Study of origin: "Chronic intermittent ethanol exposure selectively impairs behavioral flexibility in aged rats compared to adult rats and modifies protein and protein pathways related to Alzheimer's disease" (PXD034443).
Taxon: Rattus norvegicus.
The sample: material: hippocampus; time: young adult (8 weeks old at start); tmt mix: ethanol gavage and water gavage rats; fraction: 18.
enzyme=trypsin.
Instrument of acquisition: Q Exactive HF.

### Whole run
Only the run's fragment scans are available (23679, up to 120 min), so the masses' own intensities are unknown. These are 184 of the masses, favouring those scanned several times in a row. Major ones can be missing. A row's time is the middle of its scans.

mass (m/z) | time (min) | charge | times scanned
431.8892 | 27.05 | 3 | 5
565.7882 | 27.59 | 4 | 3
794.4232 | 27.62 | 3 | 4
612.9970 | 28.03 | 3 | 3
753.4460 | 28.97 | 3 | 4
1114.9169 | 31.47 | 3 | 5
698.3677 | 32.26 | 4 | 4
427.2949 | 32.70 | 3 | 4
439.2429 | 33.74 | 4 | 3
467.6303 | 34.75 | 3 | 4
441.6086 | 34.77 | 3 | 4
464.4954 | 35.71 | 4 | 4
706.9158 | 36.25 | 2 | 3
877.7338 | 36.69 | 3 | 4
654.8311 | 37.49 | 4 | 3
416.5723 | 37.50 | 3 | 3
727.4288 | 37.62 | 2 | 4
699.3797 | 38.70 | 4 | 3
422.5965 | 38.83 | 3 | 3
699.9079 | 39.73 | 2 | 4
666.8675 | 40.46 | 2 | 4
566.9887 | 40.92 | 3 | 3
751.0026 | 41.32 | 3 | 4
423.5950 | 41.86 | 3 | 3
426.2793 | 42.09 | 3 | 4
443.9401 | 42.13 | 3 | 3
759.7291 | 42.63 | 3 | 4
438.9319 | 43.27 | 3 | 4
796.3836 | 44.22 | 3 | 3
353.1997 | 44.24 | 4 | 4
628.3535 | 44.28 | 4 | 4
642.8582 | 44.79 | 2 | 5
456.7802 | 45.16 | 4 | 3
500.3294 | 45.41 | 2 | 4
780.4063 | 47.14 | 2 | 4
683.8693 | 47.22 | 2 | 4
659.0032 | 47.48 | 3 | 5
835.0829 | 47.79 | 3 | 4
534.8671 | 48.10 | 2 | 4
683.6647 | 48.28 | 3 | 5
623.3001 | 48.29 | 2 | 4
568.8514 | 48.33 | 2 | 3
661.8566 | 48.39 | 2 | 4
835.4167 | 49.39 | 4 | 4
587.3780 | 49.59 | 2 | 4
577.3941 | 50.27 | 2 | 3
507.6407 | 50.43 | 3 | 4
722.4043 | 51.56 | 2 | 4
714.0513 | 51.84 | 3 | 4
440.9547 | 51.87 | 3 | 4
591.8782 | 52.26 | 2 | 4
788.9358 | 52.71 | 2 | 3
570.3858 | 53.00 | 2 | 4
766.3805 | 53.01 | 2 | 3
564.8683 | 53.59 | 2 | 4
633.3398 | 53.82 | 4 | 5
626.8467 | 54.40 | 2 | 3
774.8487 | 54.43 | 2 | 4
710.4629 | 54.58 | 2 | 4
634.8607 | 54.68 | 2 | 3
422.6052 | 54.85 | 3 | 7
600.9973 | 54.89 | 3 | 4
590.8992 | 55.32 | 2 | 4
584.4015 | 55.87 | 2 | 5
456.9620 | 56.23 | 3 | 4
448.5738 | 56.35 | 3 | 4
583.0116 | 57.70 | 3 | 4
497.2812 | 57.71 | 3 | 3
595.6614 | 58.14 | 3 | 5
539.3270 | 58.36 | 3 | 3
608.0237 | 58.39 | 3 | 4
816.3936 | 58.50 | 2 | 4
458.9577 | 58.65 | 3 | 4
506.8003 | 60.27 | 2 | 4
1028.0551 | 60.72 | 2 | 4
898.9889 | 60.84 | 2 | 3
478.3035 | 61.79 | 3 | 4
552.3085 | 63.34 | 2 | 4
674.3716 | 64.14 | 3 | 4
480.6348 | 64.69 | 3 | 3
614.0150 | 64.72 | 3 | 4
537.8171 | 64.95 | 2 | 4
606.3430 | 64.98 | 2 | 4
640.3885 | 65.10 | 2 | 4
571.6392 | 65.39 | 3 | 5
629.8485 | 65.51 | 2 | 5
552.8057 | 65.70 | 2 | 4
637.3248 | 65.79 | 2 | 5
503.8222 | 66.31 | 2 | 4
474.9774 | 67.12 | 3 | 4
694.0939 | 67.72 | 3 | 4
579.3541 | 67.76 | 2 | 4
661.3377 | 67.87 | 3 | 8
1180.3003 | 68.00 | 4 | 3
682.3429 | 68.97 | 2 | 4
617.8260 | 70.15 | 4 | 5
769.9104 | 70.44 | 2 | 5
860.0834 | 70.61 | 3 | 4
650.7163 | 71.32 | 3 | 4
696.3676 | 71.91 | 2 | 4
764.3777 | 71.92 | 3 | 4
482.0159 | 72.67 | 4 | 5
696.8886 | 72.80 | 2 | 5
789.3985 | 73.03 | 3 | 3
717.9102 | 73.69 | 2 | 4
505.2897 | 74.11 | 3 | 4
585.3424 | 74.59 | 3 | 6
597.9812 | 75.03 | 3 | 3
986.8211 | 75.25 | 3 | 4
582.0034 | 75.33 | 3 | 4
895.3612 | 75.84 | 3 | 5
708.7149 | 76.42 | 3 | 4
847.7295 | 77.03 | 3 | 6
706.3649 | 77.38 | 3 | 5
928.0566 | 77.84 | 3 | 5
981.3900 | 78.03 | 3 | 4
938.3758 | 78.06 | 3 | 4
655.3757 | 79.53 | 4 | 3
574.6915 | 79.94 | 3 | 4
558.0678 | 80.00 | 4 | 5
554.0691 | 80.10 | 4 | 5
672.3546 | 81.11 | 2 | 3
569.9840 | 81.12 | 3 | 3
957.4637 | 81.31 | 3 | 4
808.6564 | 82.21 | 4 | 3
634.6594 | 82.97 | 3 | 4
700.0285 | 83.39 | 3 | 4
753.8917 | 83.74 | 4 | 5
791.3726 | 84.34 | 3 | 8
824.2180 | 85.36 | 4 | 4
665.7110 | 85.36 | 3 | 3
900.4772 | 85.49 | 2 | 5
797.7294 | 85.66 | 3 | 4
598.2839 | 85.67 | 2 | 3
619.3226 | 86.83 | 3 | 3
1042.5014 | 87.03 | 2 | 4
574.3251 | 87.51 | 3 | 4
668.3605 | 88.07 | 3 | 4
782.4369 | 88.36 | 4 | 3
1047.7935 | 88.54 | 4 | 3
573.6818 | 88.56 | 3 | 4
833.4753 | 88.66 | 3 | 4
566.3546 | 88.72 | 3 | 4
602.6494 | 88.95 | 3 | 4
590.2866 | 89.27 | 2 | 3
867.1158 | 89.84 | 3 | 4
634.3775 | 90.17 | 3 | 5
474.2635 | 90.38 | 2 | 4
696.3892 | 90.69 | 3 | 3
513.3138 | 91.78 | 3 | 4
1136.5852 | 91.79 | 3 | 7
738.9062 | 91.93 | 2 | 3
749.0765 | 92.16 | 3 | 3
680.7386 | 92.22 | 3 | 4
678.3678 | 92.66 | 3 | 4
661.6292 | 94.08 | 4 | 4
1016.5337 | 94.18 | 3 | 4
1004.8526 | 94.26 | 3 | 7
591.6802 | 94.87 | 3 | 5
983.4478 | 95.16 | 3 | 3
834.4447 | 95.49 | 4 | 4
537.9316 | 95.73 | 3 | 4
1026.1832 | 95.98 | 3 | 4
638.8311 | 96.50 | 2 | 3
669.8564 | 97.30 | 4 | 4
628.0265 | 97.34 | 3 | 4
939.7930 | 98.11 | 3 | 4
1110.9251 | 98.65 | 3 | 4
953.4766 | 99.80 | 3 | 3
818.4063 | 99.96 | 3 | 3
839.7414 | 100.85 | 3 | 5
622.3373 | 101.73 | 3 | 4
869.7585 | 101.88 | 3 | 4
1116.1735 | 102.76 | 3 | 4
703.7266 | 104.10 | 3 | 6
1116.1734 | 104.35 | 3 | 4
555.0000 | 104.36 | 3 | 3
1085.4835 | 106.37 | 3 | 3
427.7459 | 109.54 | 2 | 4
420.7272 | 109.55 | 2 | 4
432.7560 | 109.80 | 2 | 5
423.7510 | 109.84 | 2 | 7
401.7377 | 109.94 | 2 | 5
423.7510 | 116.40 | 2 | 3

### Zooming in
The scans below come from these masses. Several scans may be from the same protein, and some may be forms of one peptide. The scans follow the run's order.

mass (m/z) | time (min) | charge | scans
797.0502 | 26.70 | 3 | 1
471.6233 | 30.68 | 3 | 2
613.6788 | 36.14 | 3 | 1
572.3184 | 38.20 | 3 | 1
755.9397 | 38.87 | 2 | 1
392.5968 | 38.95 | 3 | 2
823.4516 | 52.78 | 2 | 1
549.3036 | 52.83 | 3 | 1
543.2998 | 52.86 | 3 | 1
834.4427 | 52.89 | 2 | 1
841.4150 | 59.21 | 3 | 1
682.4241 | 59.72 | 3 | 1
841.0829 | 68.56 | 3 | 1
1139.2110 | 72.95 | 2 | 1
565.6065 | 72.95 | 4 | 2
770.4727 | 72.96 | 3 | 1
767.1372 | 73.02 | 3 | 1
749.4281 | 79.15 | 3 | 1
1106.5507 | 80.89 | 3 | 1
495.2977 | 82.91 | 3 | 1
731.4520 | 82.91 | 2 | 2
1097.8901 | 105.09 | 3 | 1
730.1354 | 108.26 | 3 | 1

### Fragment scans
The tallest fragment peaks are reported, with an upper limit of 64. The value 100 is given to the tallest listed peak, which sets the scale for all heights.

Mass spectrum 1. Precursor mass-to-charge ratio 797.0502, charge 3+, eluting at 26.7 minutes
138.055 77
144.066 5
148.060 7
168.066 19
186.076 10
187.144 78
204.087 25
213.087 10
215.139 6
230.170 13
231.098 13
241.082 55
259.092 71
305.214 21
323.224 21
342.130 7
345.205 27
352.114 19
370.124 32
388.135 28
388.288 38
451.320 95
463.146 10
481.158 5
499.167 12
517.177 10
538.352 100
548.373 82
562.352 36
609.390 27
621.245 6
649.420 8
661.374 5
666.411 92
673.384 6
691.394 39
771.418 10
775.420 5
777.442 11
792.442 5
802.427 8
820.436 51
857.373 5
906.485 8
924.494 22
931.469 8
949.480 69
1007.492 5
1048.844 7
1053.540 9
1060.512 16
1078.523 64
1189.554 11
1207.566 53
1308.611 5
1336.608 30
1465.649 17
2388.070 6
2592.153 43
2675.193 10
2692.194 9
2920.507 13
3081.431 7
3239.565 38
Peaks accounted for: 451.320 -> y1 +K(tmtpro), 538.352 -> y2 +S, 609.390 -> y3 +A, 666.411 -> y4 +G, 924.494 -> y6 +EE, 1053.540 -> y7 +E, 562.352 -> b2 +K(tmtpro)E, 691.394 -> b3 +E, 820.436 -> b4 +E, 949.480 -> b5 +E, 1078.523 -> b6 +E, 1207.566 -> b7 +E, 1336.608 -> b8 +E, 1465.649 -> b9 +E, 777.442 -> y5-H2O, 906.485 -> y6-H2O, 673.384 -> b3-H2O, 802.427 -> b4-H2O, 931.469 -> b5-H2O, 1060.512 -> b6-H2O, 1189.554 -> b7-H2O, 792.442 -> a4, 1308.611 -> a8, 231.098 -> EE-CO internal, 241.082 -> EE-H2O internal, 259.092 -> EE internal, 370.124 -> EEE-H2O internal, 388.135 -> EEE internal, 517.177 -> EEEE internal, 305.214 -> intact tag
Sequences that fit:
- K(tmtpro)EEEEEEEEEEGASK(tmtpro), firm, 98%
Source protein: Alpha-internexin (Ina, P23565)

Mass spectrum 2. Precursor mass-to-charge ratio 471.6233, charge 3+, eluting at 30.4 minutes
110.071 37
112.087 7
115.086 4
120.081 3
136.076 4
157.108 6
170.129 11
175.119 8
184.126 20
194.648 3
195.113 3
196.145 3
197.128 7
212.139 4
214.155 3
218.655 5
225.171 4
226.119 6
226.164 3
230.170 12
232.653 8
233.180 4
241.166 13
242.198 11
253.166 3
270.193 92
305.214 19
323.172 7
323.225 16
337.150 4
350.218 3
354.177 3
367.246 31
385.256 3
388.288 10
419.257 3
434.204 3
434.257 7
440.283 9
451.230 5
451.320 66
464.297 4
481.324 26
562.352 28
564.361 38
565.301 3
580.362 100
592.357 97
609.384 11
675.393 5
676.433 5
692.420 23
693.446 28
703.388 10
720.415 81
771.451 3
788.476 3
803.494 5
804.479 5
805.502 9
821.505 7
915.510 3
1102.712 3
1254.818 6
Peaks accounted for: 451.320 -> y1 +K(tmtpro), 226.164 -> y1++, 580.362 -> y2 +E, 693.446 -> y3 +I, 821.505 -> y4 +Q, 270.193 -> b2 +RL, 367.246 -> b3 +P, 184.126 -> b3++, 464.297 -> b4 +P, 232.653 -> b4++, 592.357 -> b5 +Q, 720.415 -> b6 +Q, 562.352 -> y2-H2O, 803.494 -> y4-H2O, 804.479 -> y4-NH3, 253.166 -> b2-NH3, 350.218 -> b3-NH3, 175.119 -> b3-H2O++, 703.388 -> b6-NH3, 242.198 -> a2, 564.361 -> a5, 692.420 -> a6, 195.113 -> PP internal, 226.119 -> PQ internal, 323.172 -> PPQ internal, 354.177 -> PQQ internal, 451.230 -> PPQQ internal, 112.087 -> imm. R-NH3, 305.214 -> intact tag
Sequences that fit:
- RLPPQQIEK(tmtpro), firm, 99%
Source protein: F-actin-capping protein subunit beta (Capzb, Q5XI32)

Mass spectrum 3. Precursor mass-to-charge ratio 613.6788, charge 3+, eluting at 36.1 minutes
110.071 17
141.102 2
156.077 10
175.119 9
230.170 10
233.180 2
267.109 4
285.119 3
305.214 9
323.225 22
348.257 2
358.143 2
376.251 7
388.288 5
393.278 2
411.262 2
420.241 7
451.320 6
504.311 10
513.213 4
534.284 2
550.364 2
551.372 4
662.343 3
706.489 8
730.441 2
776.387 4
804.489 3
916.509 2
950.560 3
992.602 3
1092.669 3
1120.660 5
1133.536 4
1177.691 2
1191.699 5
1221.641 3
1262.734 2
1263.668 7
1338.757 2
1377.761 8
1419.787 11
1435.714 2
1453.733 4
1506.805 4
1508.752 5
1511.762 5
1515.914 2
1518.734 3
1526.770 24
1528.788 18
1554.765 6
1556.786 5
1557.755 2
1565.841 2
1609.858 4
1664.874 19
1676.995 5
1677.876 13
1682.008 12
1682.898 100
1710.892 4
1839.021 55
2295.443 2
Peaks accounted for: 175.119 -> y1 +R, 706.489 -> y3 +K(tmtpro)V, 411.262 -> y4++ +D, 950.560 -> y5 +E, 1177.691 -> y7 +NL, 1419.787 -> y9 +NQ, 420.241 -> b1 +(tmtpro)-D, 534.284 -> b2 +N, 662.343 -> b3 +Q, 776.387 -> b4 +N, 1133.536 -> b7 +LED, 1565.841 -> b8 +K(tmtpro), 804.489 -> y4-NH3, 1839.021 -> precursor, 305.214 -> intact tag
Sequences that fit:
- (tmtpro)-DNQNLEDK(tmtpro)VR, good, 90%
Source protein: Homer protein homolog 2 (Homer2, O88801)

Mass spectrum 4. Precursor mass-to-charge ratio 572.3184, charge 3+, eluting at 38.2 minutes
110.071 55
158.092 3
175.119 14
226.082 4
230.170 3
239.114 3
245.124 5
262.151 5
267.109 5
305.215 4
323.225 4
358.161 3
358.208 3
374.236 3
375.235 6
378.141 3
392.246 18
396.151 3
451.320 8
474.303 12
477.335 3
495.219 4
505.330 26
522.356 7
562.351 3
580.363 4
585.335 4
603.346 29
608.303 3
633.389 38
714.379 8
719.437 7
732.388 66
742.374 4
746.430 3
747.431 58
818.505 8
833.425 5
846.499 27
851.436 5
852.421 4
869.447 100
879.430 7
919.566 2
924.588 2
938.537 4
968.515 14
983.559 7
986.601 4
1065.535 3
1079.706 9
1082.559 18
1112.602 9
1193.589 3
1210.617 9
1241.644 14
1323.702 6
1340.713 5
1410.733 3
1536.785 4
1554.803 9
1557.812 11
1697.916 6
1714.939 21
Peaks accounted for: 175.119 -> y1 +R, 262.151 -> y2 +S, 375.235 -> y3 +I, 474.303 -> y4 +V, 603.346 -> y5 +E, 732.388 -> y6 +E, 869.447 -> y7 +H, 968.515 -> y8 +V, 1082.559 -> y9 +N, 1210.617 -> y10 +Q, 1323.702 -> y11 +L, 392.246 -> b1 +(tmtpro)-S, 505.330 -> b2 +L, 633.389 -> b3 +Q, 747.431 -> b4 +N, 846.499 -> b5 +V, 983.559 -> b6 +H, 1112.602 -> b7 +E, 1241.644 -> b8 +E, 1340.713 -> b9 +V, 158.092 -> y1-NH3, 245.124 -> y2-NH3, 358.208 -> y3-NH3, 585.335 -> y5-H2O, 714.379 -> y6-H2O, 851.436 -> y7-H2O, 852.421 -> y7-NH3, 1065.535 -> y9-NH3, 1193.589 -> y10-NH3, 477.335 -> a2, 719.437 -> a4, 818.505 -> a5, 1714.939 -> precursor, 239.114 -> HE-CO internal, 267.109 -> HE internal, 358.161 -> EEV internal, 378.141 -> HEE-H2O internal, 396.151 -> HEE internal, 495.219 -> VHEE internal, 110.071 -> imm. H, 305.215 -> intact tag
Sequences that fit:
- (tmtpro)-SLQNVHEEVISR, firm, 99%
Source protein: Arsenite methyltransferase (As3mt, Q8VHT6)

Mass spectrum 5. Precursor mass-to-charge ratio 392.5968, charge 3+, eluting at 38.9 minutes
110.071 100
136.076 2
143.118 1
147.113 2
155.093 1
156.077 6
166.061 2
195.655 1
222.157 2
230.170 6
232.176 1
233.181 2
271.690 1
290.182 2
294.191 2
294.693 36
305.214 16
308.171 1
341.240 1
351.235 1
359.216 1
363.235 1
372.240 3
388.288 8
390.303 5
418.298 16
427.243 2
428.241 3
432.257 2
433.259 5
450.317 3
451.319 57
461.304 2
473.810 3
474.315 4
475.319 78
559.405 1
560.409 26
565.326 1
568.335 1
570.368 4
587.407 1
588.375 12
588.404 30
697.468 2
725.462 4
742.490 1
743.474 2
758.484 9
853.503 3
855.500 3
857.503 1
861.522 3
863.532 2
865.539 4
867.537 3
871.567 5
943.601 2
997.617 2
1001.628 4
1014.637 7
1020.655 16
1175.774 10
Peaks accounted for: nothing assigned
Sequences that fit: none found

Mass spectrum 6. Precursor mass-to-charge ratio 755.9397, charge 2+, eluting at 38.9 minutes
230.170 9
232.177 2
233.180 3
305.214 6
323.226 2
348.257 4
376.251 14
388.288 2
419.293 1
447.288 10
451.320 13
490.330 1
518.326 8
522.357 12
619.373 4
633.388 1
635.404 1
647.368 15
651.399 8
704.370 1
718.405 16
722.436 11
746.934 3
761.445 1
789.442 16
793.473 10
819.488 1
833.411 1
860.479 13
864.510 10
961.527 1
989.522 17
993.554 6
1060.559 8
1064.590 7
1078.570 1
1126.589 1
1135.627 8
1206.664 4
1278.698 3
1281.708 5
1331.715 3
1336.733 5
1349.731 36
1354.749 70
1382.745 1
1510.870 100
Peaks accounted for: 451.320 -> y1 +K(tmtpro), 522.357 -> y2 +A, 651.399 -> y3 +E, 722.436 -> y4 +A, 793.473 -> y5 +A, 864.510 -> y6 +A, 993.554 -> y7 +E, 1064.590 -> y8 +A, 1135.627 -> y9 +A, 376.251 -> b1 +(tmtpro)-A, 447.288 -> b2 +A, 518.326 -> b3 +A, 647.368 -> b4 +E, 718.405 -> b5 +A, 789.442 -> b6 +A, 860.479 -> b7 +A, 989.522 -> b8 +E, 1060.559 -> b9 +A, 633.388 -> y3-H2O, 348.257 -> a1, 419.293 -> a2, 490.330 -> a3, 619.373 -> a4, 761.445 -> a6, 961.527 -> a8, 746.934 -> precursor-H2O++, 1510.870 -> precursor, 305.214 -> intact tag
Sequences that fit:
- (tmtpro)-AAAEAAAEAK(tmtpro), firm, 99%
Source protein: Melanoma-associated antigen D1 (Maged2, A0A0G2K8U1)

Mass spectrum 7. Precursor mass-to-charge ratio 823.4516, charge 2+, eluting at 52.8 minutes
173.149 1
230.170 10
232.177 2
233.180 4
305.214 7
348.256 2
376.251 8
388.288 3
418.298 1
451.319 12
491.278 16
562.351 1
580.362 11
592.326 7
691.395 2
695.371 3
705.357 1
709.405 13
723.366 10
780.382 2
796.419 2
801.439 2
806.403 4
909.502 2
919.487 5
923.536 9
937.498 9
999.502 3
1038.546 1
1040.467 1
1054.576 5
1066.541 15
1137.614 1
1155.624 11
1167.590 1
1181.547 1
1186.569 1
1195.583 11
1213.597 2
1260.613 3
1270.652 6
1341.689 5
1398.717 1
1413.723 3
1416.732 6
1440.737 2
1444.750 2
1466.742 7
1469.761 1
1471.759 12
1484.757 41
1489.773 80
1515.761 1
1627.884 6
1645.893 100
Peaks accounted for: 451.319 -> y1 +K(tmtpro), 580.362 -> y2 +E, 709.405 -> y3 +E, 923.536 -> y5 +TL, 1054.576 -> y6 +M, 1155.624 -> y7 +T, 1270.652 -> y8 +D, 376.251 -> b1 +(tmtpro)-A, 491.278 -> b2 +D, 592.326 -> b3 +T, 723.366 -> b4 +M, 937.498 -> b6 +TL, 1066.541 -> b7 +E, 1195.583 -> b8 +E, 562.351 -> y2-H2O, 691.395 -> y3-H2O, 1137.614 -> y7-H2O, 705.357 -> b4-H2O, 806.403 -> b5-H2O, 919.487 -> b6-H2O, 348.256 -> a1, 695.371 -> a4, 909.502 -> a6, 1038.546 -> a7, 1167.590 -> a8, 1645.893 -> precursor, 305.214 -> intact tag
Sequences that fit:
- (tmtpro)-ADTMTLEEK(tmtpro), firm, 99%
Source protein: Neuronal-specific septin-3 (Septin3, Q9WU34)

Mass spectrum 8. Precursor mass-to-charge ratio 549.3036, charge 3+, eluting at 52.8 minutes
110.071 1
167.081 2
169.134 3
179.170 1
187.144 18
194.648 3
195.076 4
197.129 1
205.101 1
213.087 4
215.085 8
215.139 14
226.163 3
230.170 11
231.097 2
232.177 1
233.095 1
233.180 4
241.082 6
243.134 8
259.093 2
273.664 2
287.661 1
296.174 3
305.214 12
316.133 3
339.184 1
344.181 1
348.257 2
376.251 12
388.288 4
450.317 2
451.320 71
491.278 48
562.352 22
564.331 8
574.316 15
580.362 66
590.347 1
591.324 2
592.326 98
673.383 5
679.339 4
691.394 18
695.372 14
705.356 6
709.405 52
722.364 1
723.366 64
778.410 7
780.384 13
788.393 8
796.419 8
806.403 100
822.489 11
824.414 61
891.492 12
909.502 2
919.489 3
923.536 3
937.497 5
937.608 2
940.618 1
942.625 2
The same neutral mass as scan 7, at another charge and at about the same time. The peaks in common include that scan's b2, b3, b4, b6, y1, y2, y3 and y5.
Peaks accounted for: 451.320 -> y1 +K(tmtpro), 226.163 -> y1++, 580.362 -> y2 +E, 709.405 -> y3 +E, 822.489 -> y4 +L, 923.536 -> y5 +T, 376.251 -> b1 +(tmtpro)-A, 491.278 -> b2 +D, 592.326 -> b3 +T, 723.366 -> b4 +M, 824.414 -> b5 +T, 937.497 -> b6 +L, 562.352 -> y2-H2O, 691.394 -> y3-H2O, 574.316 -> b3-H2O, 705.356 -> b4-H2O, 806.403 -> b5-H2O, 919.489 -> b6-H2O, 348.257 -> a1, 564.331 -> a3, 695.372 -> a4, 796.419 -> a5, 909.502 -> a6, 187.144 -> TL-CO internal, 197.129 -> TL-H2O internal, 205.101 -> TM-CO internal, 215.085 -> TM-H2O internal, 215.139 -> TL internal, 231.097 -> EE-CO internal, 233.095 -> TM internal, 241.082 -> EE-H2O internal, 243.134 -> LE internal, 259.093 -> EE internal, 344.181 -> TLE internal, 305.214 -> intact tag
Sequences that fit:
- (tmtpro)-ADTMTLEEK(tmtpro), firm, 99%
Source protein: Neuronal-specific septin-3 (Septin3, Q9WU34)

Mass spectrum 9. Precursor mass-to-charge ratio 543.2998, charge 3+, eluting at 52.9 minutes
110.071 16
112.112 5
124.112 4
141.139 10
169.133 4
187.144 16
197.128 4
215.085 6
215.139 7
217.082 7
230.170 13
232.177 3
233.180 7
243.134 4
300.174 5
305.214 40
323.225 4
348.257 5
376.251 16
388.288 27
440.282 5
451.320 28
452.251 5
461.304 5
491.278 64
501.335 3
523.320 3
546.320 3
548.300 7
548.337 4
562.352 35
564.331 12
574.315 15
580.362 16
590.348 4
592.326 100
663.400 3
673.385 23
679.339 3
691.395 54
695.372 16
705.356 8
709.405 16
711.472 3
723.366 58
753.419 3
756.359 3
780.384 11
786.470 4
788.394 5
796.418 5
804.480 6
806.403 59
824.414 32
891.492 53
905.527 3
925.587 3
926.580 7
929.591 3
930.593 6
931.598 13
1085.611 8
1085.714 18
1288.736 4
Relative to scan 7, this peptide measures about 18.01 Da lighter. Shared peaks include scan 7's b1, b2, b3, b4, y1 and y2. Moved by the same mass: scan 7's y3 to 691.395, y5 to 905.527.
Peaks accounted for: 451.320 -> y1 +K(tmtpro), 580.362 -> y2 +E, 691.395 -> y3 +E(-h2o), 804.480 -> y4 +L, 905.527 -> y5 +T, 376.251 -> b1 +(tmtpro)-A, 491.278 -> b2 +D, 592.326 -> b3 +T, 723.366 -> b4 +M, 824.414 -> b5 +T, 562.352 -> y2-H2O, 673.385 -> y3-H2O, 786.470 -> y4-H2O, 574.315 -> b3-H2O, 705.356 -> b4-H2O, 806.403 -> b5-H2O, 348.257 -> a1, 564.331 -> a3, 695.372 -> a4, 796.418 -> a5, 187.144 -> TL-CO internal, 197.128 -> TL-H2O internal, 215.139 -> TL internal, 217.082 -> DT internal, 305.214 -> intact tag
Sequences that fit:
- (tmtpro)-ADTMTLE(-h2o)EK(tmtpro), fair, 70%
- (tmtpro)-ADTMTLEE(-h2o)K(tmtpro), speculative, 20%
The fragments leave the site open.
Source protein: Neuronal-specific septin-3 (Septin3, Q9WU34)

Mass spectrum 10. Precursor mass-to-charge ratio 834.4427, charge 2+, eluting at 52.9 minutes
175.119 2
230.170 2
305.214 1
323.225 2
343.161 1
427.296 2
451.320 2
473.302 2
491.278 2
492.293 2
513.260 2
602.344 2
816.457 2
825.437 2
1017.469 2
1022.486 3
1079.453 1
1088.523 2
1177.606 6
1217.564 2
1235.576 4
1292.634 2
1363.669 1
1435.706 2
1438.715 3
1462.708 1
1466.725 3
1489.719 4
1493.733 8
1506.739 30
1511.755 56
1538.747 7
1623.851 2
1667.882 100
Peaks accounted for: 451.320 -> y1 +K(tmtpro), 1177.606 -> y7, 1292.634 -> y8 +D, 491.278 -> b2 +(tmtpro)-AD, 1088.523 -> b7, 1217.564 -> b8 +E, 825.437 -> precursor-H2O++, 1667.882 -> precursor, 305.214 -> intact tag
Sequences that fit:
- (tmtpro)-ADTMTLEEK(tmtpro) and a sodium ion in place of a proton (+21.982 Da), position not fixed by the fragments, tentative, 40%
Source protein: Neuronal-specific septin-3 (Septin3, Q9WU34), if the peptide is right

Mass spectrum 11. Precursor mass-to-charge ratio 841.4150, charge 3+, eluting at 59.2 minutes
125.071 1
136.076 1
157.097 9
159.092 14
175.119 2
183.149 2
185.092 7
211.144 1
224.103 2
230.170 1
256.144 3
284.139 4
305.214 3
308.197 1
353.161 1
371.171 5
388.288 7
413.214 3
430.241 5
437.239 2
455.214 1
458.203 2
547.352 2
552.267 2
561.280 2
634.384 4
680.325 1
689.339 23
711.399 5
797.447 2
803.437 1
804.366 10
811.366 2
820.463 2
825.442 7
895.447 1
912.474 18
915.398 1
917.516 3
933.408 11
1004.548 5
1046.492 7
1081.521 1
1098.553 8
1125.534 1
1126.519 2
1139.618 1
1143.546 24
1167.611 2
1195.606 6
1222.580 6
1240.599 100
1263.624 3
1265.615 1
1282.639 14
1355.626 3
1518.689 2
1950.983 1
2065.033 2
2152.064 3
Peaks accounted for: 175.119 -> y1 +R, 430.241 -> y4 +PSA, 561.280 -> y5 +M, 689.339 -> y7 +GA, 804.366 -> y8 +D, 933.408 -> y9 +E, 1046.492 -> y10 +L, 1143.546 -> y11 +P, 1240.599 -> y12 +P, 1355.626 -> y13 +D, 1518.689 -> y14 +Y, 1950.983 -> y15 +K(tmtpro), 2065.033 -> y16 +N, 2152.064 -> y17 +S, 185.092 -> b2 +SP, 371.171 -> b3 +W, 458.203 -> b4 +S, 1004.548 -> b6 +NK(tmtpro), 1167.611 -> b7 +Y, 1282.639 -> b8 +D, 413.214 -> y4-NH3, 915.398 -> y9-H2O, 1125.534 -> y11-H2O, 1126.519 -> y11-NH3, 1222.580 -> y12-H2O, 353.161 -> b3-H2O, 1265.615 -> b8-NH3, 157.097 -> a2, 1139.618 -> a7, 183.149 -> PL-CO internal, 211.144 -> PL internal, 256.144 -> PW-CO internal, 284.139 -> PW internal, 308.197 -> PPL internal, 437.239 -> PPLE internal, 455.214 -> PLED internal, 547.352 -> NK(tmtpro) internal, 552.267 -> PPLED internal, 634.384 -> SNK(tmtpro) internal, 711.399 -> K(tmtpro)YD internal, 797.447 -> SNK(tmtpro)Y internal, 820.463 -> WSNK(tmtpro) internal, 825.442 -> NK(tmtpro)YD internal, 917.516 -> PWSNK(tmtpro) internal, 136.076 -> imm. Y, 159.092 -> imm. W, 305.214 -> intact tag
Sequences that fit:
- SPWSNK(tmtpro)YDPPLEDGAMPSAR, firm, 99%
Source protein: F-actin-capping protein subunit beta (Capzb, Q5XI32)

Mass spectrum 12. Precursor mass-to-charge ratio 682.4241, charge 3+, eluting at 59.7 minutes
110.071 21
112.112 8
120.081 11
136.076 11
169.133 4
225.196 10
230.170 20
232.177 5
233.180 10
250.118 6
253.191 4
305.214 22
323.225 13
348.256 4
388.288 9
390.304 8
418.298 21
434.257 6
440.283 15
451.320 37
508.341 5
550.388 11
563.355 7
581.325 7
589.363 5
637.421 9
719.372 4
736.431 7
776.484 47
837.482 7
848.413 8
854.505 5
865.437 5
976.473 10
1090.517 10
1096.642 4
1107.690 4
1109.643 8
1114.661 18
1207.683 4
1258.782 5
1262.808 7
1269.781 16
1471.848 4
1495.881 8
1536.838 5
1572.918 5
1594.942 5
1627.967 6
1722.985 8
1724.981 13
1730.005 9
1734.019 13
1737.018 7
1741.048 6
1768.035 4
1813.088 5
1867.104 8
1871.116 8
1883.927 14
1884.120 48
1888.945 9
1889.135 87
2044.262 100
Peaks accounted for: 451.320 -> y1 +K(tmtpro), 550.388 -> y2 +V, 776.484 -> y4 +PE, 1627.967 -> y9, 418.298 -> b1 +(tmtpro)-L, 589.363 -> b3 +GN, 736.431 -> b4 +F, 837.482 -> b5 +T, 1269.781 -> b6 +K(tmtpro), 1495.881 -> b8 +PE, 1594.942 -> b9 +V, 390.304 -> a1, 120.081 -> imm. F, 305.214 -> intact tag
Sequences that fit:
- (tmtpro)-LGNFTK(tmtpro)PEVK(tmtpro), firm, 99%
Source protein: Inositol polyphosphate-5-phosphatase F (Inpp5f, A0A8I5ZLP4)

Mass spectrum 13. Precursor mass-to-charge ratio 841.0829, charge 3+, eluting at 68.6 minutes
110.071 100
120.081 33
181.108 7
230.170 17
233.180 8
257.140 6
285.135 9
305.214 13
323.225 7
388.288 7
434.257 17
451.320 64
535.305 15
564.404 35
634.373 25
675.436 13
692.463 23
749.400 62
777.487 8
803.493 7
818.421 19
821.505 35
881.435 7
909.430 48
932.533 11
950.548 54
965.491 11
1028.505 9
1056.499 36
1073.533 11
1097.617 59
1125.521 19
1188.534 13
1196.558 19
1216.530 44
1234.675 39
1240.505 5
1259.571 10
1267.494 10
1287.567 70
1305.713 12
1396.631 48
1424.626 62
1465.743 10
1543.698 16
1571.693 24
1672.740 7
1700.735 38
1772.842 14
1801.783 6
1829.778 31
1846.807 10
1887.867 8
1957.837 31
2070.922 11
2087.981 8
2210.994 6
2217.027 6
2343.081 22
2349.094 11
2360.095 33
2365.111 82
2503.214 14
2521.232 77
Peaks accounted for: 451.320 -> y1 +K(tmtpro), 564.404 -> y2 +L, 692.463 -> y3 +Q, 821.505 -> y4 +E, 950.548 -> y5 +E, 1097.617 -> y6 +F, 1234.675 -> y7 +H, 1305.713 -> y8 +A, 1465.743 -> y9 +C(cam), 1772.842 -> y11 +C(cam)F, 1887.867 -> y12 +D, 2087.981 -> y14 +TV, 434.257 -> b1 +(tmtpro)-E, 535.305 -> b2 +T, 634.373 -> b3 +V, 749.400 -> b4 +D, 909.430 -> b5 +C(cam), 1056.499 -> b6 +F, 1216.530 -> b7 +C(cam), 1287.567 -> b8 +A, 1424.626 -> b9 +H, 1571.693 -> b10 +F, 1700.735 -> b11 +E, 1829.778 -> b12 +E, 1957.837 -> b13 +Q, 2070.922 -> b14 +L, 675.436 -> y3-NH3, 803.493 -> y4-H2O, 932.533 -> y5-H2O, 881.435 -> a5, 1028.505 -> a6, 1188.534 -> a7, 1259.571 -> a8, 1396.631 -> a9, 1543.698 -> a10, 1672.740 -> a11, 1801.783 -> a12, 2521.232 -> precursor, 257.140 -> HF-CO internal, 285.135 -> HF internal, 110.071 -> imm. H, 120.081 -> imm. F, 305.214 -> intact tag
Sequences that fit:
- (tmtpro)-ETVDC(cam)FC(cam)AHFEEQLK(tmtpro), firm, 99%
Source protein: Inositol polyphosphate-5-phosphatase F (Inpp5f, A0A8I5ZLP4)

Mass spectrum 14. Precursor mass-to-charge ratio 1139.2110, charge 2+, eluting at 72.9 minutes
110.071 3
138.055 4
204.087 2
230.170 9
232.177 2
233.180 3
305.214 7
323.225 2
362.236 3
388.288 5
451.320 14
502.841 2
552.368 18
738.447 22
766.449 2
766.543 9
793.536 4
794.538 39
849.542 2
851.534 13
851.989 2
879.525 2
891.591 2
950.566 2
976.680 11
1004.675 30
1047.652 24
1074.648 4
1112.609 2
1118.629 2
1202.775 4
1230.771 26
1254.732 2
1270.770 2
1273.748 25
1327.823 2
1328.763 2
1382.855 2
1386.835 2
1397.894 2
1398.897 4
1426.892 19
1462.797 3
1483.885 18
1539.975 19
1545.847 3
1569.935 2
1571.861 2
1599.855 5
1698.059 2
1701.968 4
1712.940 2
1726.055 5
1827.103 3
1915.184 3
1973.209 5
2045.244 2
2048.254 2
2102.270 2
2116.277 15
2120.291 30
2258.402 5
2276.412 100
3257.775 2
Peaks accounted for: 451.320 -> y1 +K(tmtpro), 552.368 -> y2 +T, 738.447 -> y3 +W, 851.534 -> y4 +L, 1047.652 -> y6 +PV, 1273.748 -> y8 +PE, 1386.835 -> y9 +L, 1483.885 -> y10 +P, 362.236 -> b1 +(tmtpro)-G, 794.538 -> b2 +K(tmtpro), 891.591 -> b3 +P, 1004.675 -> b4 +L, 1230.771 -> b6 +PE, 1327.823 -> b7 +P, 1426.892 -> b8 +V, 1539.975 -> b9 +L, 1726.055 -> b10 +W, 1827.103 -> b11 +T, 766.543 -> a2, 976.680 -> a4, 1202.775 -> a6, 1398.897 -> a8, 1698.059 -> a10, 305.214 -> intact tag
Sequences that fit:
- (tmtpro)-GK(tmtpro)PLPEPVLWTK(tmtpro), firm, 99%
Source protein: Cell adhesion molecule 2 (Cadm2, Q1WIM2)

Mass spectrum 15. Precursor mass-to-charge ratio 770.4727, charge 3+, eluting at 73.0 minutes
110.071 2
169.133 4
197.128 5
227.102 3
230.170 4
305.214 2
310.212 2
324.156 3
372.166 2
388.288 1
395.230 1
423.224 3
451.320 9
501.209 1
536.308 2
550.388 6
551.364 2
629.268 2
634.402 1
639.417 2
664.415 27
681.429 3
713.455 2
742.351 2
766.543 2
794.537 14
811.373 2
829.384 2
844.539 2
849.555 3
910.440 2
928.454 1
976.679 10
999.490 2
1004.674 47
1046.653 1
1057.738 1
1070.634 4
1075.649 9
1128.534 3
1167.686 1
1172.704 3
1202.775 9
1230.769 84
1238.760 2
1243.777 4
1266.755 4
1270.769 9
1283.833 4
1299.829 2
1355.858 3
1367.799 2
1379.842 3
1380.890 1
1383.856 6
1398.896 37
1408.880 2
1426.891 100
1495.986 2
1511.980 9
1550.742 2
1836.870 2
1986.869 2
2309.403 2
Compared with scan 14, this peptide measures about 31.99 Da heavier. Shared peaks include that scan's b2, b4, b6, b8 and y1.
Peaks accounted for: 451.320 -> y1 +K(tmtpro), 794.537 -> b2 +(tmtpro)-GK(tmtpro), 1004.674 -> b4 +PL, 551.364 -> b5++ +P, 1230.769 -> b6 +E, 664.415 -> b7++ +P, 1426.891 -> b8 +V, 1408.880 -> b8-H2O, 766.543 -> a2, 976.679 -> a4, 1202.775 -> a6, 1398.896 -> a8, 2309.403 -> precursor, 169.133 -> PV-CO internal, 197.128 -> PV internal, 227.102 -> PE internal, 310.212 -> PVL internal, 324.156 -> PEP internal, 423.224 -> PEPV internal, 536.308 -> PEPVL internal, 305.214 -> intact tag
Sequences that fit:
- (tmtpro)-GK(tmtpro)PLPEPVLW(diox)TK(tmtpro), good, 85%
Source protein: Cell adhesion molecule 2 (Cadm2, Q1WIM2)

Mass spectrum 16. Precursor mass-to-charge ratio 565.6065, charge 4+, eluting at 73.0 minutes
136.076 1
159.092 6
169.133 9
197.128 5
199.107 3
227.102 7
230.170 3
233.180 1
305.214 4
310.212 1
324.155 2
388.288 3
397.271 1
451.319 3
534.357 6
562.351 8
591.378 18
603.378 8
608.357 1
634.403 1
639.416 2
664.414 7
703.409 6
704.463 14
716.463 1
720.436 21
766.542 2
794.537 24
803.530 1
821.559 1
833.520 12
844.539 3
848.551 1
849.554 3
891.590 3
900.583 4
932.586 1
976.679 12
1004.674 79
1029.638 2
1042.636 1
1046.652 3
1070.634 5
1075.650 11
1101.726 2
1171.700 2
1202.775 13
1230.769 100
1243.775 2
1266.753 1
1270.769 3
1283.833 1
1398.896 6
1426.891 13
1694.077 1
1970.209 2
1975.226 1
Against scan 14, this peptide measures about 18.01 Da lighter. Shared peaks include that scan's b2, b3, b4, b6, b8 and y1. Moved by the same mass: that scan's y2 to 534.357, y3 to 720.436, y4 to 833.520, y6 to 1029.638.
Peaks accounted for: 451.319 -> y1 +K(tmtpro), 534.357 -> y2 +T(-h2o), 720.436 -> y3 +W, 833.520 -> y4 +L, 932.586 -> y5 +V, 1029.638 -> y6 +P, 794.537 -> b2 +(tmtpro)-GK(tmtpro), 891.590 -> b3 +P, 1004.674 -> b4 +L, 1101.726 -> b5 +P, 1230.769 -> b6 +E, 664.414 -> b7++ +P, 1426.891 -> b8 +V, 703.409 -> y3-NH3, 766.542 -> a2, 976.679 -> a4, 1202.775 -> a6, 1398.896 -> a8, 169.133 -> PV-CO internal, 197.128 -> PV internal, 199.107 -> PE-CO internal, 227.102 -> PE internal, 310.212 -> PVL internal, 324.155 -> PEP internal, 159.092 -> imm. W, 305.214 -> intact tag
Sequences that fit:
- (tmtpro)-GK(tmtpro)PLPEPVLWT(-h2o)K(tmtpro), good, 90%
Source protein: Cell adhesion molecule 2 (Cadm2, Q1WIM2)

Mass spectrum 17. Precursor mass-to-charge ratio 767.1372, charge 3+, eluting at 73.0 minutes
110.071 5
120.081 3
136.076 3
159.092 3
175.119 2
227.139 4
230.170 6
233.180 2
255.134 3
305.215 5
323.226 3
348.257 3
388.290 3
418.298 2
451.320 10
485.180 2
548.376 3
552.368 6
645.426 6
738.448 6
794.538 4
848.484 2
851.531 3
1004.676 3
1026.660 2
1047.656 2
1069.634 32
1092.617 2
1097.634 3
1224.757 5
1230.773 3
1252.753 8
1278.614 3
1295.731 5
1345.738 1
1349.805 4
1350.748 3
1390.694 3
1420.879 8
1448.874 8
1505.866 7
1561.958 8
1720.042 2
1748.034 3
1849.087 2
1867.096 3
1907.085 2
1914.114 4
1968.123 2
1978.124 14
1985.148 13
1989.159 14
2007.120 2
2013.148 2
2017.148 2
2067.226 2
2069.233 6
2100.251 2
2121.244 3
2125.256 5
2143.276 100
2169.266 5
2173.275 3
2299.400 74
Relative to scan 14, this peptide measures about 21.98 Da heavier. Shared peaks include scan 14's b2, b4, y1, y2, y3, y4 and y6. Shifted by that mass: scan 14's b6 to 1252.753, b7 to 1349.805, b8 to 1448.874, b9 to 1561.958, b10 to 1748.034.
Peaks accounted for: 451.320 -> y1 +K(tmtpro), 552.368 -> y2 +T, 738.448 -> y3 +W, 851.531 -> y4 +L, 1047.656 -> y6 +PV, 1295.731 -> y8 +PE(na), 1505.866 -> y10 +PL, 794.538 -> b2 +(tmtpro)-GK(tmtpro), 1004.676 -> b4 +PL, 1252.753 -> b6 +PE(na), 1349.805 -> b7 +P, 1448.874 -> b8 +V, 1561.958 -> b9 +L, 1748.034 -> b10 +W, 1849.087 -> b11 +T, 1224.757 -> a6, 1420.879 -> a8, 1720.042 -> a10, 2299.400 -> precursor, 159.092 -> imm. W, 305.215 -> intact tag
Sequences that fit:
- (tmtpro)-GK(tmtpro)PLPEPVLWTK(tmtpro) and a sodium ion in place of a proton (+21.982 Da), position not fixed by the fragments, good, 90%
Source protein: Cell adhesion molecule 2 (Cadm2, Q1WIM2)

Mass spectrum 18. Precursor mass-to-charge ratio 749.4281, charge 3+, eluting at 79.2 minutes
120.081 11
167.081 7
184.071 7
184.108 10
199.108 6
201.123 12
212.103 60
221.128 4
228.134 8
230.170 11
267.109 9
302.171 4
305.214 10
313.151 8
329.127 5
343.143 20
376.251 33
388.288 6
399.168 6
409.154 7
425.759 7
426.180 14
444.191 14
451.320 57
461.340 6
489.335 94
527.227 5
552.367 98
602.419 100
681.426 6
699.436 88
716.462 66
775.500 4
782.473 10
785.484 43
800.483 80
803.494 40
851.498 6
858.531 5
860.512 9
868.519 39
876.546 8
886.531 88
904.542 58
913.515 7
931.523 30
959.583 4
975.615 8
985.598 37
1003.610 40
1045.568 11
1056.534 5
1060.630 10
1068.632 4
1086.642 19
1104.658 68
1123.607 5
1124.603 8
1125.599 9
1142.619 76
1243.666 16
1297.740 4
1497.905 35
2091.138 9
Peaks accounted for: 451.320 -> y1 +K(tmtpro), 552.367 -> y2 +T, 699.436 -> y3 +F, 800.483 -> y4 +T, 931.523 -> y5 +M, 1045.568 -> y6 +N, 1142.619 -> y7 +P, 1243.666 -> y8 +T, 376.251 -> b1 +(tmtpro)-A, 489.335 -> b2 +I, 602.419 -> b3 +I, 716.462 -> b4 +N, 803.494 -> b5 +S, 904.542 -> b6 +T, 1003.610 -> b7 +V, 1104.658 -> b8 +T, 681.426 -> y3-H2O, 782.473 -> y4-H2O, 913.515 -> y5-H2O, 1124.603 -> y7-H2O, 1125.599 -> y7-NH3, 785.484 -> b5-H2O, 886.531 -> b6-H2O, 985.598 -> b7-H2O, 1086.642 -> b8-H2O, 1297.740 -> b10-H2O, 461.340 -> a2, 775.500 -> a5, 876.546 -> a6, 975.615 -> a7, 184.108 -> PN-CO internal, 199.108 -> TP internal, 201.123 -> TV internal, 212.103 -> PN internal, 228.134 -> IN internal, 302.171 -> TVT internal, 313.151 -> TPN internal, 343.143 -> PNM internal, 444.191 -> TPNM internal, 120.081 -> imm. F, 305.214 -> intact tag
Sequences that fit:
- (tmtpro)-AIINSTVTPNMTFTK(tmtpro), firm, 99%
Source protein: Homer protein homolog 3 (Homer3, Q9Z2X5)

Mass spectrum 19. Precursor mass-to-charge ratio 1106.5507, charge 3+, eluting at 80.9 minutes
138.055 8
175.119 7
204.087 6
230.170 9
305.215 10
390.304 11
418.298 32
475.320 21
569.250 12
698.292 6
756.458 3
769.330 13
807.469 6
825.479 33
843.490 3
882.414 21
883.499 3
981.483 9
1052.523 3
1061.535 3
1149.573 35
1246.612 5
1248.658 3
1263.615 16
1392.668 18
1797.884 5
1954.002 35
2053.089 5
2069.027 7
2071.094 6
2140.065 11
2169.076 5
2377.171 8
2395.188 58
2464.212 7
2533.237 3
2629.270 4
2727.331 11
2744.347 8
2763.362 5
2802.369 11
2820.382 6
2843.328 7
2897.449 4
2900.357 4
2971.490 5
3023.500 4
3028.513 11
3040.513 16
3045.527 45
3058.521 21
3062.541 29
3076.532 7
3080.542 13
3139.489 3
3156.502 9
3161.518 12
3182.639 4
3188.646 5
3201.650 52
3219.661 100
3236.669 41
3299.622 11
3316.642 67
Peaks accounted for: 175.119 -> y1 +R, 569.250 -> y4 +SC(cam)F, 698.292 -> y5 +E, 769.330 -> y6 +A, 882.414 -> y7 +L, 981.483 -> y8 +V, 1052.523 -> y9 +A, 1149.573 -> y10 +P, 1263.615 -> y11 +N, 1392.668 -> y12 +E, 1954.002 -> y14 +K(tmtpro)E, 2069.027 -> y15 +D, 2140.065 -> y16 +A, 2395.188 -> y19 +PSA, 2843.328 -> y23, 2900.357 -> y24 +G, 418.298 -> b1 +(tmtpro)-L, 475.320 -> b2 +G, 756.458 -> b5 +PPS, 2169.076 -> b15, 1061.535 -> y16-H2O++, 2377.171 -> y19-H2O, 2464.212 -> y20-H3PO4, 2802.369 -> y24-H3PO4, 825.479 -> b6-H3PO4, 2071.094 -> b15-H3PO4, 3045.527 -> b24-H3PO4, 390.304 -> a1, 305.215 -> intact tag
Sequences that fit:
- (tmtpro)-LGPPSS(ph)PSAADK(tmtpro)EENPAVLAESC(cam)FR, good, 90%
- (tmtpro)-LGPPSSPS(ph)AADK(tmtpro)EENPAVLAESC(cam)FR, speculative, 10%
The fragments leave the site open.
Source protein: EFR3 homolog A (Efr3a, A0ABK0LXL3)

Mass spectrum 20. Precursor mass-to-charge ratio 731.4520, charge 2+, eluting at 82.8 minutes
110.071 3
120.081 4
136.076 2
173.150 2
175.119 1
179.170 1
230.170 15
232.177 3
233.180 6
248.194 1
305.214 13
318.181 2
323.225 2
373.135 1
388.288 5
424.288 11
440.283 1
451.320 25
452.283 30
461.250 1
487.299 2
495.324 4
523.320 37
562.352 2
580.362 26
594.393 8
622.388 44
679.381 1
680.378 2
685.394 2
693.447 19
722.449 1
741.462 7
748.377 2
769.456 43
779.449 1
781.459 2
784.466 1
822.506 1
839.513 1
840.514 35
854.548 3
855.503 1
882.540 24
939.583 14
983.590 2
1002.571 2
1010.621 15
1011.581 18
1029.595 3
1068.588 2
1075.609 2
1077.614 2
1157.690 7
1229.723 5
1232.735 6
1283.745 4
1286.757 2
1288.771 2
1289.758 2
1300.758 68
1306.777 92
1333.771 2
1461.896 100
Peaks accounted for: 451.320 -> y1 +K(tmtpro), 580.362 -> y2 +E, 693.447 -> y3 +I, 840.514 -> y4 +F, 939.583 -> y5 +V, 1010.621 -> y6 +A, 452.283 -> b1 +(tmtpro)-F, 523.320 -> b2 +A, 622.388 -> b3 +V, 769.456 -> b4 +F, 882.540 -> b5 +I, 1011.581 -> b6 +E, 562.352 -> y2-H2O, 822.506 -> y4-H2O, 424.288 -> a1, 495.324 -> a2, 594.393 -> a3, 741.462 -> a4, 854.548 -> a5, 983.590 -> a6, 722.449 -> precursor-H2O++, 1461.896 -> precursor, 318.181 -> AVF internal, 120.081 -> imm. F, 305.214 -> intact tag
Sequences that fit:
- (tmtpro)-FAVFIEK(tmtpro), firm, 99%
Source protein: Alpha-internexin (Ina, P23565)

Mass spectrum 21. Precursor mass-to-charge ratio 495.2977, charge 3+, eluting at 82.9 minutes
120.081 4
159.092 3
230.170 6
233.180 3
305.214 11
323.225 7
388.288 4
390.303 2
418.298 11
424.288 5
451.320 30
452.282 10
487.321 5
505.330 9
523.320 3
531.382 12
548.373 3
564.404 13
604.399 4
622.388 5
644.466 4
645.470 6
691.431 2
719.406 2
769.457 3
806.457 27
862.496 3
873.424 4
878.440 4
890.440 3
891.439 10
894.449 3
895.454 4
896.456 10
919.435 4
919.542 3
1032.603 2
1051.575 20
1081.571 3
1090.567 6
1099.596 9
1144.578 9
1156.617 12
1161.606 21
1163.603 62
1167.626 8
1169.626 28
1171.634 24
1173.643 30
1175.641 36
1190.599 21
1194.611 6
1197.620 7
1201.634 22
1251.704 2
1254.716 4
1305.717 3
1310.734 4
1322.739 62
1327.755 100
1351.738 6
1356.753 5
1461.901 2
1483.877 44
Peaks accounted for: 451.320 -> y1 +K(tmtpro), 862.496 -> y4 +FIE(na), 1032.603 -> y6 +AV, 452.282 -> b1 +(tmtpro)-F, 523.320 -> b2 +A, 622.388 -> b3 +V, 769.457 -> b4 +F, 424.288 -> a1, 1483.877 -> precursor, 120.081 -> imm. F, 305.214 -> intact tag
Sequences that fit:
- (tmtpro)-FAVFIEK(tmtpro) with a sodium ion in place of a proton (+21.982 Da) (unlocalised), speculative, 25%
- (tmtpro)-FVAFYTK(tmtpro), speculative, 10%
More than one sequence is compatible with the scan.
Source protein: Alpha-internexin (Ina, P23565), if the peptide is right

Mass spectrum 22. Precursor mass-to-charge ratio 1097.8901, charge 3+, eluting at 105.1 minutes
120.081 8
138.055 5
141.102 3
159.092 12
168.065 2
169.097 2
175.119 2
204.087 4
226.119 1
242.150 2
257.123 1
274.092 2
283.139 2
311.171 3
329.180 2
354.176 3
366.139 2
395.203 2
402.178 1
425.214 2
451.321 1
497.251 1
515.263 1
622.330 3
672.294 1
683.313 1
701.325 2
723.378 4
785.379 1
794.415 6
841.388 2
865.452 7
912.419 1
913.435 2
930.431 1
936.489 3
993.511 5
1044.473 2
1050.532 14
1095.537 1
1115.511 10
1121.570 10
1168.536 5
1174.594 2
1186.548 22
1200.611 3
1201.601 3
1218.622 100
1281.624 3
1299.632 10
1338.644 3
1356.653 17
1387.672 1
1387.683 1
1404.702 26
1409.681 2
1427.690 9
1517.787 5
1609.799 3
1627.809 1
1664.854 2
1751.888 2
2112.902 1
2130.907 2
Peaks accounted for: 175.119 -> y1 +R, 395.203 -> y3 +GY, 622.330 -> y6 +GGL, 723.378 -> y7 +T, 794.415 -> y8 +A, 865.452 -> y9 +A, 936.489 -> y10 +A, 993.511 -> y11 +G, 1050.532 -> y12 +G, 1121.570 -> y13 +A, 1218.622 -> y14 +P, 1404.702 -> y15 +W, 1517.787 -> y16 +L, 1664.854 -> y17 +F, 1751.888 -> y18 +S, 515.263 -> b5, 701.325 -> b7 +GE, 930.431 -> b10 +GTA, 1044.473 -> b12 +GG, 1115.511 -> b13 +A, 1186.548 -> b14 +A, 1299.632 -> b15 +L, 1356.653 -> b16 +G, 1427.690 -> b17 +A, 1627.809 -> b19 +LS, 1200.611 -> y14-H2O, 1201.601 -> y14-NH3, 1387.672 -> y15-NH3, 683.313 -> b7-H2O, 841.388 -> b9-H2O, 912.419 -> b10-H2O, 1168.536 -> b14-H2O, 1281.624 -> b15-H2O, 1338.644 -> b16-H2O, 1409.681 -> b17-H2O, 1609.799 -> b19-H2O, 141.102 -> PA-CO internal, 169.097 -> PA internal, 226.119 -> PAG internal, 242.150 -> ALG internal, 257.123 -> AGGA internal, 283.139 -> PAGG internal, 329.180 -> GALS internal, 354.176 -> PAGGA internal, 402.178 -> GSWA internal, 425.214 -> PAGGAA internal, 120.081 -> imm. F, 159.092 -> imm. W
Sequences that fit:
- LGSWAGEGTAGGAALGALSFLWPAGGAAATGGLGYR, good, 95%
Source protein: Immunity-related GTPase Q (Irgq, A0ABK0M2S5)

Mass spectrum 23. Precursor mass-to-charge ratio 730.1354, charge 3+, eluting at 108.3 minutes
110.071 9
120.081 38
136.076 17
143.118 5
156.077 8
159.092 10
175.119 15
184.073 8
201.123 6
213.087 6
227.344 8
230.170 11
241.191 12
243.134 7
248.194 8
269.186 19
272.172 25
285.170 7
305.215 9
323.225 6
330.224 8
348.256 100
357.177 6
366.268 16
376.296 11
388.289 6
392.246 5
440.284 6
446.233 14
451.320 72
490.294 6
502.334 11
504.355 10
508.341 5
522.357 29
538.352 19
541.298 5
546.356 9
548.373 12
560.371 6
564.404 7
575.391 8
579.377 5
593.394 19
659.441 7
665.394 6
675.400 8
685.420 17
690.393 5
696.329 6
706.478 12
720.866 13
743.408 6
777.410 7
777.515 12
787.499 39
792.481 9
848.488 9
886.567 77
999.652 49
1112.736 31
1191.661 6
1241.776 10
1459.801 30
Peaks accounted for: 451.320 -> y1 +K(tmtpro), 522.357 -> y2 +A, 593.394 -> y3 +A, 706.478 -> y4 +I, 777.515 -> y5 +A, 546.356 -> b3 +(tmtpro)-AGI, 659.441 -> b4 +I, 787.499 -> b5 +Q, 886.567 -> b6 +V, 999.652 -> b7 +L, 1112.736 -> b8 +L, 1241.776 -> b9 +E, 348.256 -> a1, 243.134 -> LE internal, 305.215 -> intact tag
Sequences that fit:
- (tmtpro)-AGIIQVLLEAVAIAAK(tmtpro), firm, 99%
Source protein: EFR3 homolog A (Efr3a, A0ABK0LXL3)

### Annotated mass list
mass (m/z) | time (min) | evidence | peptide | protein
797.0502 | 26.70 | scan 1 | K(tmtpro)EEEEEEEEEEGASK(tmtpro) | Ina
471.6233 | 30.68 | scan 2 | RLPPQQIEK(tmtpro) | Capzb
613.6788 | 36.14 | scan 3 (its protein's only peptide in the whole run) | (tmtpro)-DNQNLEDK(tmtpro)VR | Homer2 (rests on one peptide)
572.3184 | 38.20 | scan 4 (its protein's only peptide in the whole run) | (tmtpro)-SLQNVHEEVISR | As3mt (rests on one peptide)
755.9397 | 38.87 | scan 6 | (tmtpro)-AAAEAAAEAK(tmtpro) | Maged2
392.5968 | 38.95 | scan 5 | unlabelled | -
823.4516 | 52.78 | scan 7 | (tmtpro)-ADTMTLEEK(tmtpro) | Septin3
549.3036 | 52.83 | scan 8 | (tmtpro)-ADTMTLEEK(tmtpro) | Septin3
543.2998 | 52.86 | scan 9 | (tmtpro)-ADTMTLE(-h2o)EK(tmtpro) (site uncertain) | Septin3
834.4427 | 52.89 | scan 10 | (tmtpro)-ADTMTLEEK(tmtpro) and a sodium ion in place of a proton (+21.982 Da), position not fixed by the fragments (only a guess) | Septin3, if the peptide is right
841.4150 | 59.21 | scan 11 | SPWSNK(tmtpro)YDPPLEDGAMPSAR | Capzb
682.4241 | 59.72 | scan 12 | (tmtpro)-LGNFTK(tmtpro)PEVK(tmtpro) | Inpp5f
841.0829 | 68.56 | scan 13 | (tmtpro)-ETVDC(cam)FC(cam)AHFEEQLK(tmtpro) | Inpp5f
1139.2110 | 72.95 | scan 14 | (tmtpro)-GK(tmtpro)PLPEPVLWTK(tmtpro) | Cadm2
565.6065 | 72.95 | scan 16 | (tmtpro)-GK(tmtpro)PLPEPVLWT(-h2o)K(tmtpro) | Cadm2
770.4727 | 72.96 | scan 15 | (tmtpro)-GK(tmtpro)PLPEPVLW(diox)TK(tmtpro) | Cadm2
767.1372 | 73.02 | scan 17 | (tmtpro)-GK(tmtpro)PLPEPVLWTK(tmtpro) + a sodium ion in place of a proton (+21.982 Da) (site open) | Cadm2
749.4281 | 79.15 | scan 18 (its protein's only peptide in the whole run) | (tmtpro)-AIINSTVTPNMTFTK(tmtpro) | Homer3 (rests on one peptide)
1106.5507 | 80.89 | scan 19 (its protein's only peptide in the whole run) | (tmtpro)-LGPPSS(ph)PSAADK(tmtpro)EENPAVLAESC(cam)FR (site uncertain) | Efr3a (rests on one peptide)
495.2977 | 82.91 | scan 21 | (tmtpro)-FAVFIEK(tmtpro), carrying a sodium ion in place of a proton (+21.982 Da) at an undetermined site (only a guess) | Ina, if the peptide is right
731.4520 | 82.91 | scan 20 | (tmtpro)-FAVFIEK(tmtpro) | Ina
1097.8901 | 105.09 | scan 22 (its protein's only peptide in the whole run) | LGSWAGEGTAGGAALGALSFLWPAGGAAATGGLGYR | Irgq (rests on one peptide)
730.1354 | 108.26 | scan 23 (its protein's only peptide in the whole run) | (tmtpro)-AGIIQVLLEAVAIAAK(tmtpro) | Efr3a (rests on one peptide)

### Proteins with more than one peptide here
- Scans 1 and 20: 2 peptides of Alpha-internexin (Ina, P23565). These scans cover residues 105-111 and 448-462 of its 505 residues. Scan 21 may belong here too.
- Scans 2 and 11: 2 peptides of F-actin-capping protein subunit beta (Capzb, Q5XI32). These scans cover residues 15-23 and 73-92 of its 272 residues.
- Scans 12 and 13: 2 peptides of Inositol polyphosphate-5-phosphatase F (Inpp5f, A0A8I5ZLP4). These scans cover residues 362-376 and 812-821 of its 1140 residues.
- Scans 19 and 23: 2 peptides of EFR3 homolog A (Efr3a, A0ABK0LXL3). These scans cover residues 242-266 and 339-354 of its 846 residues.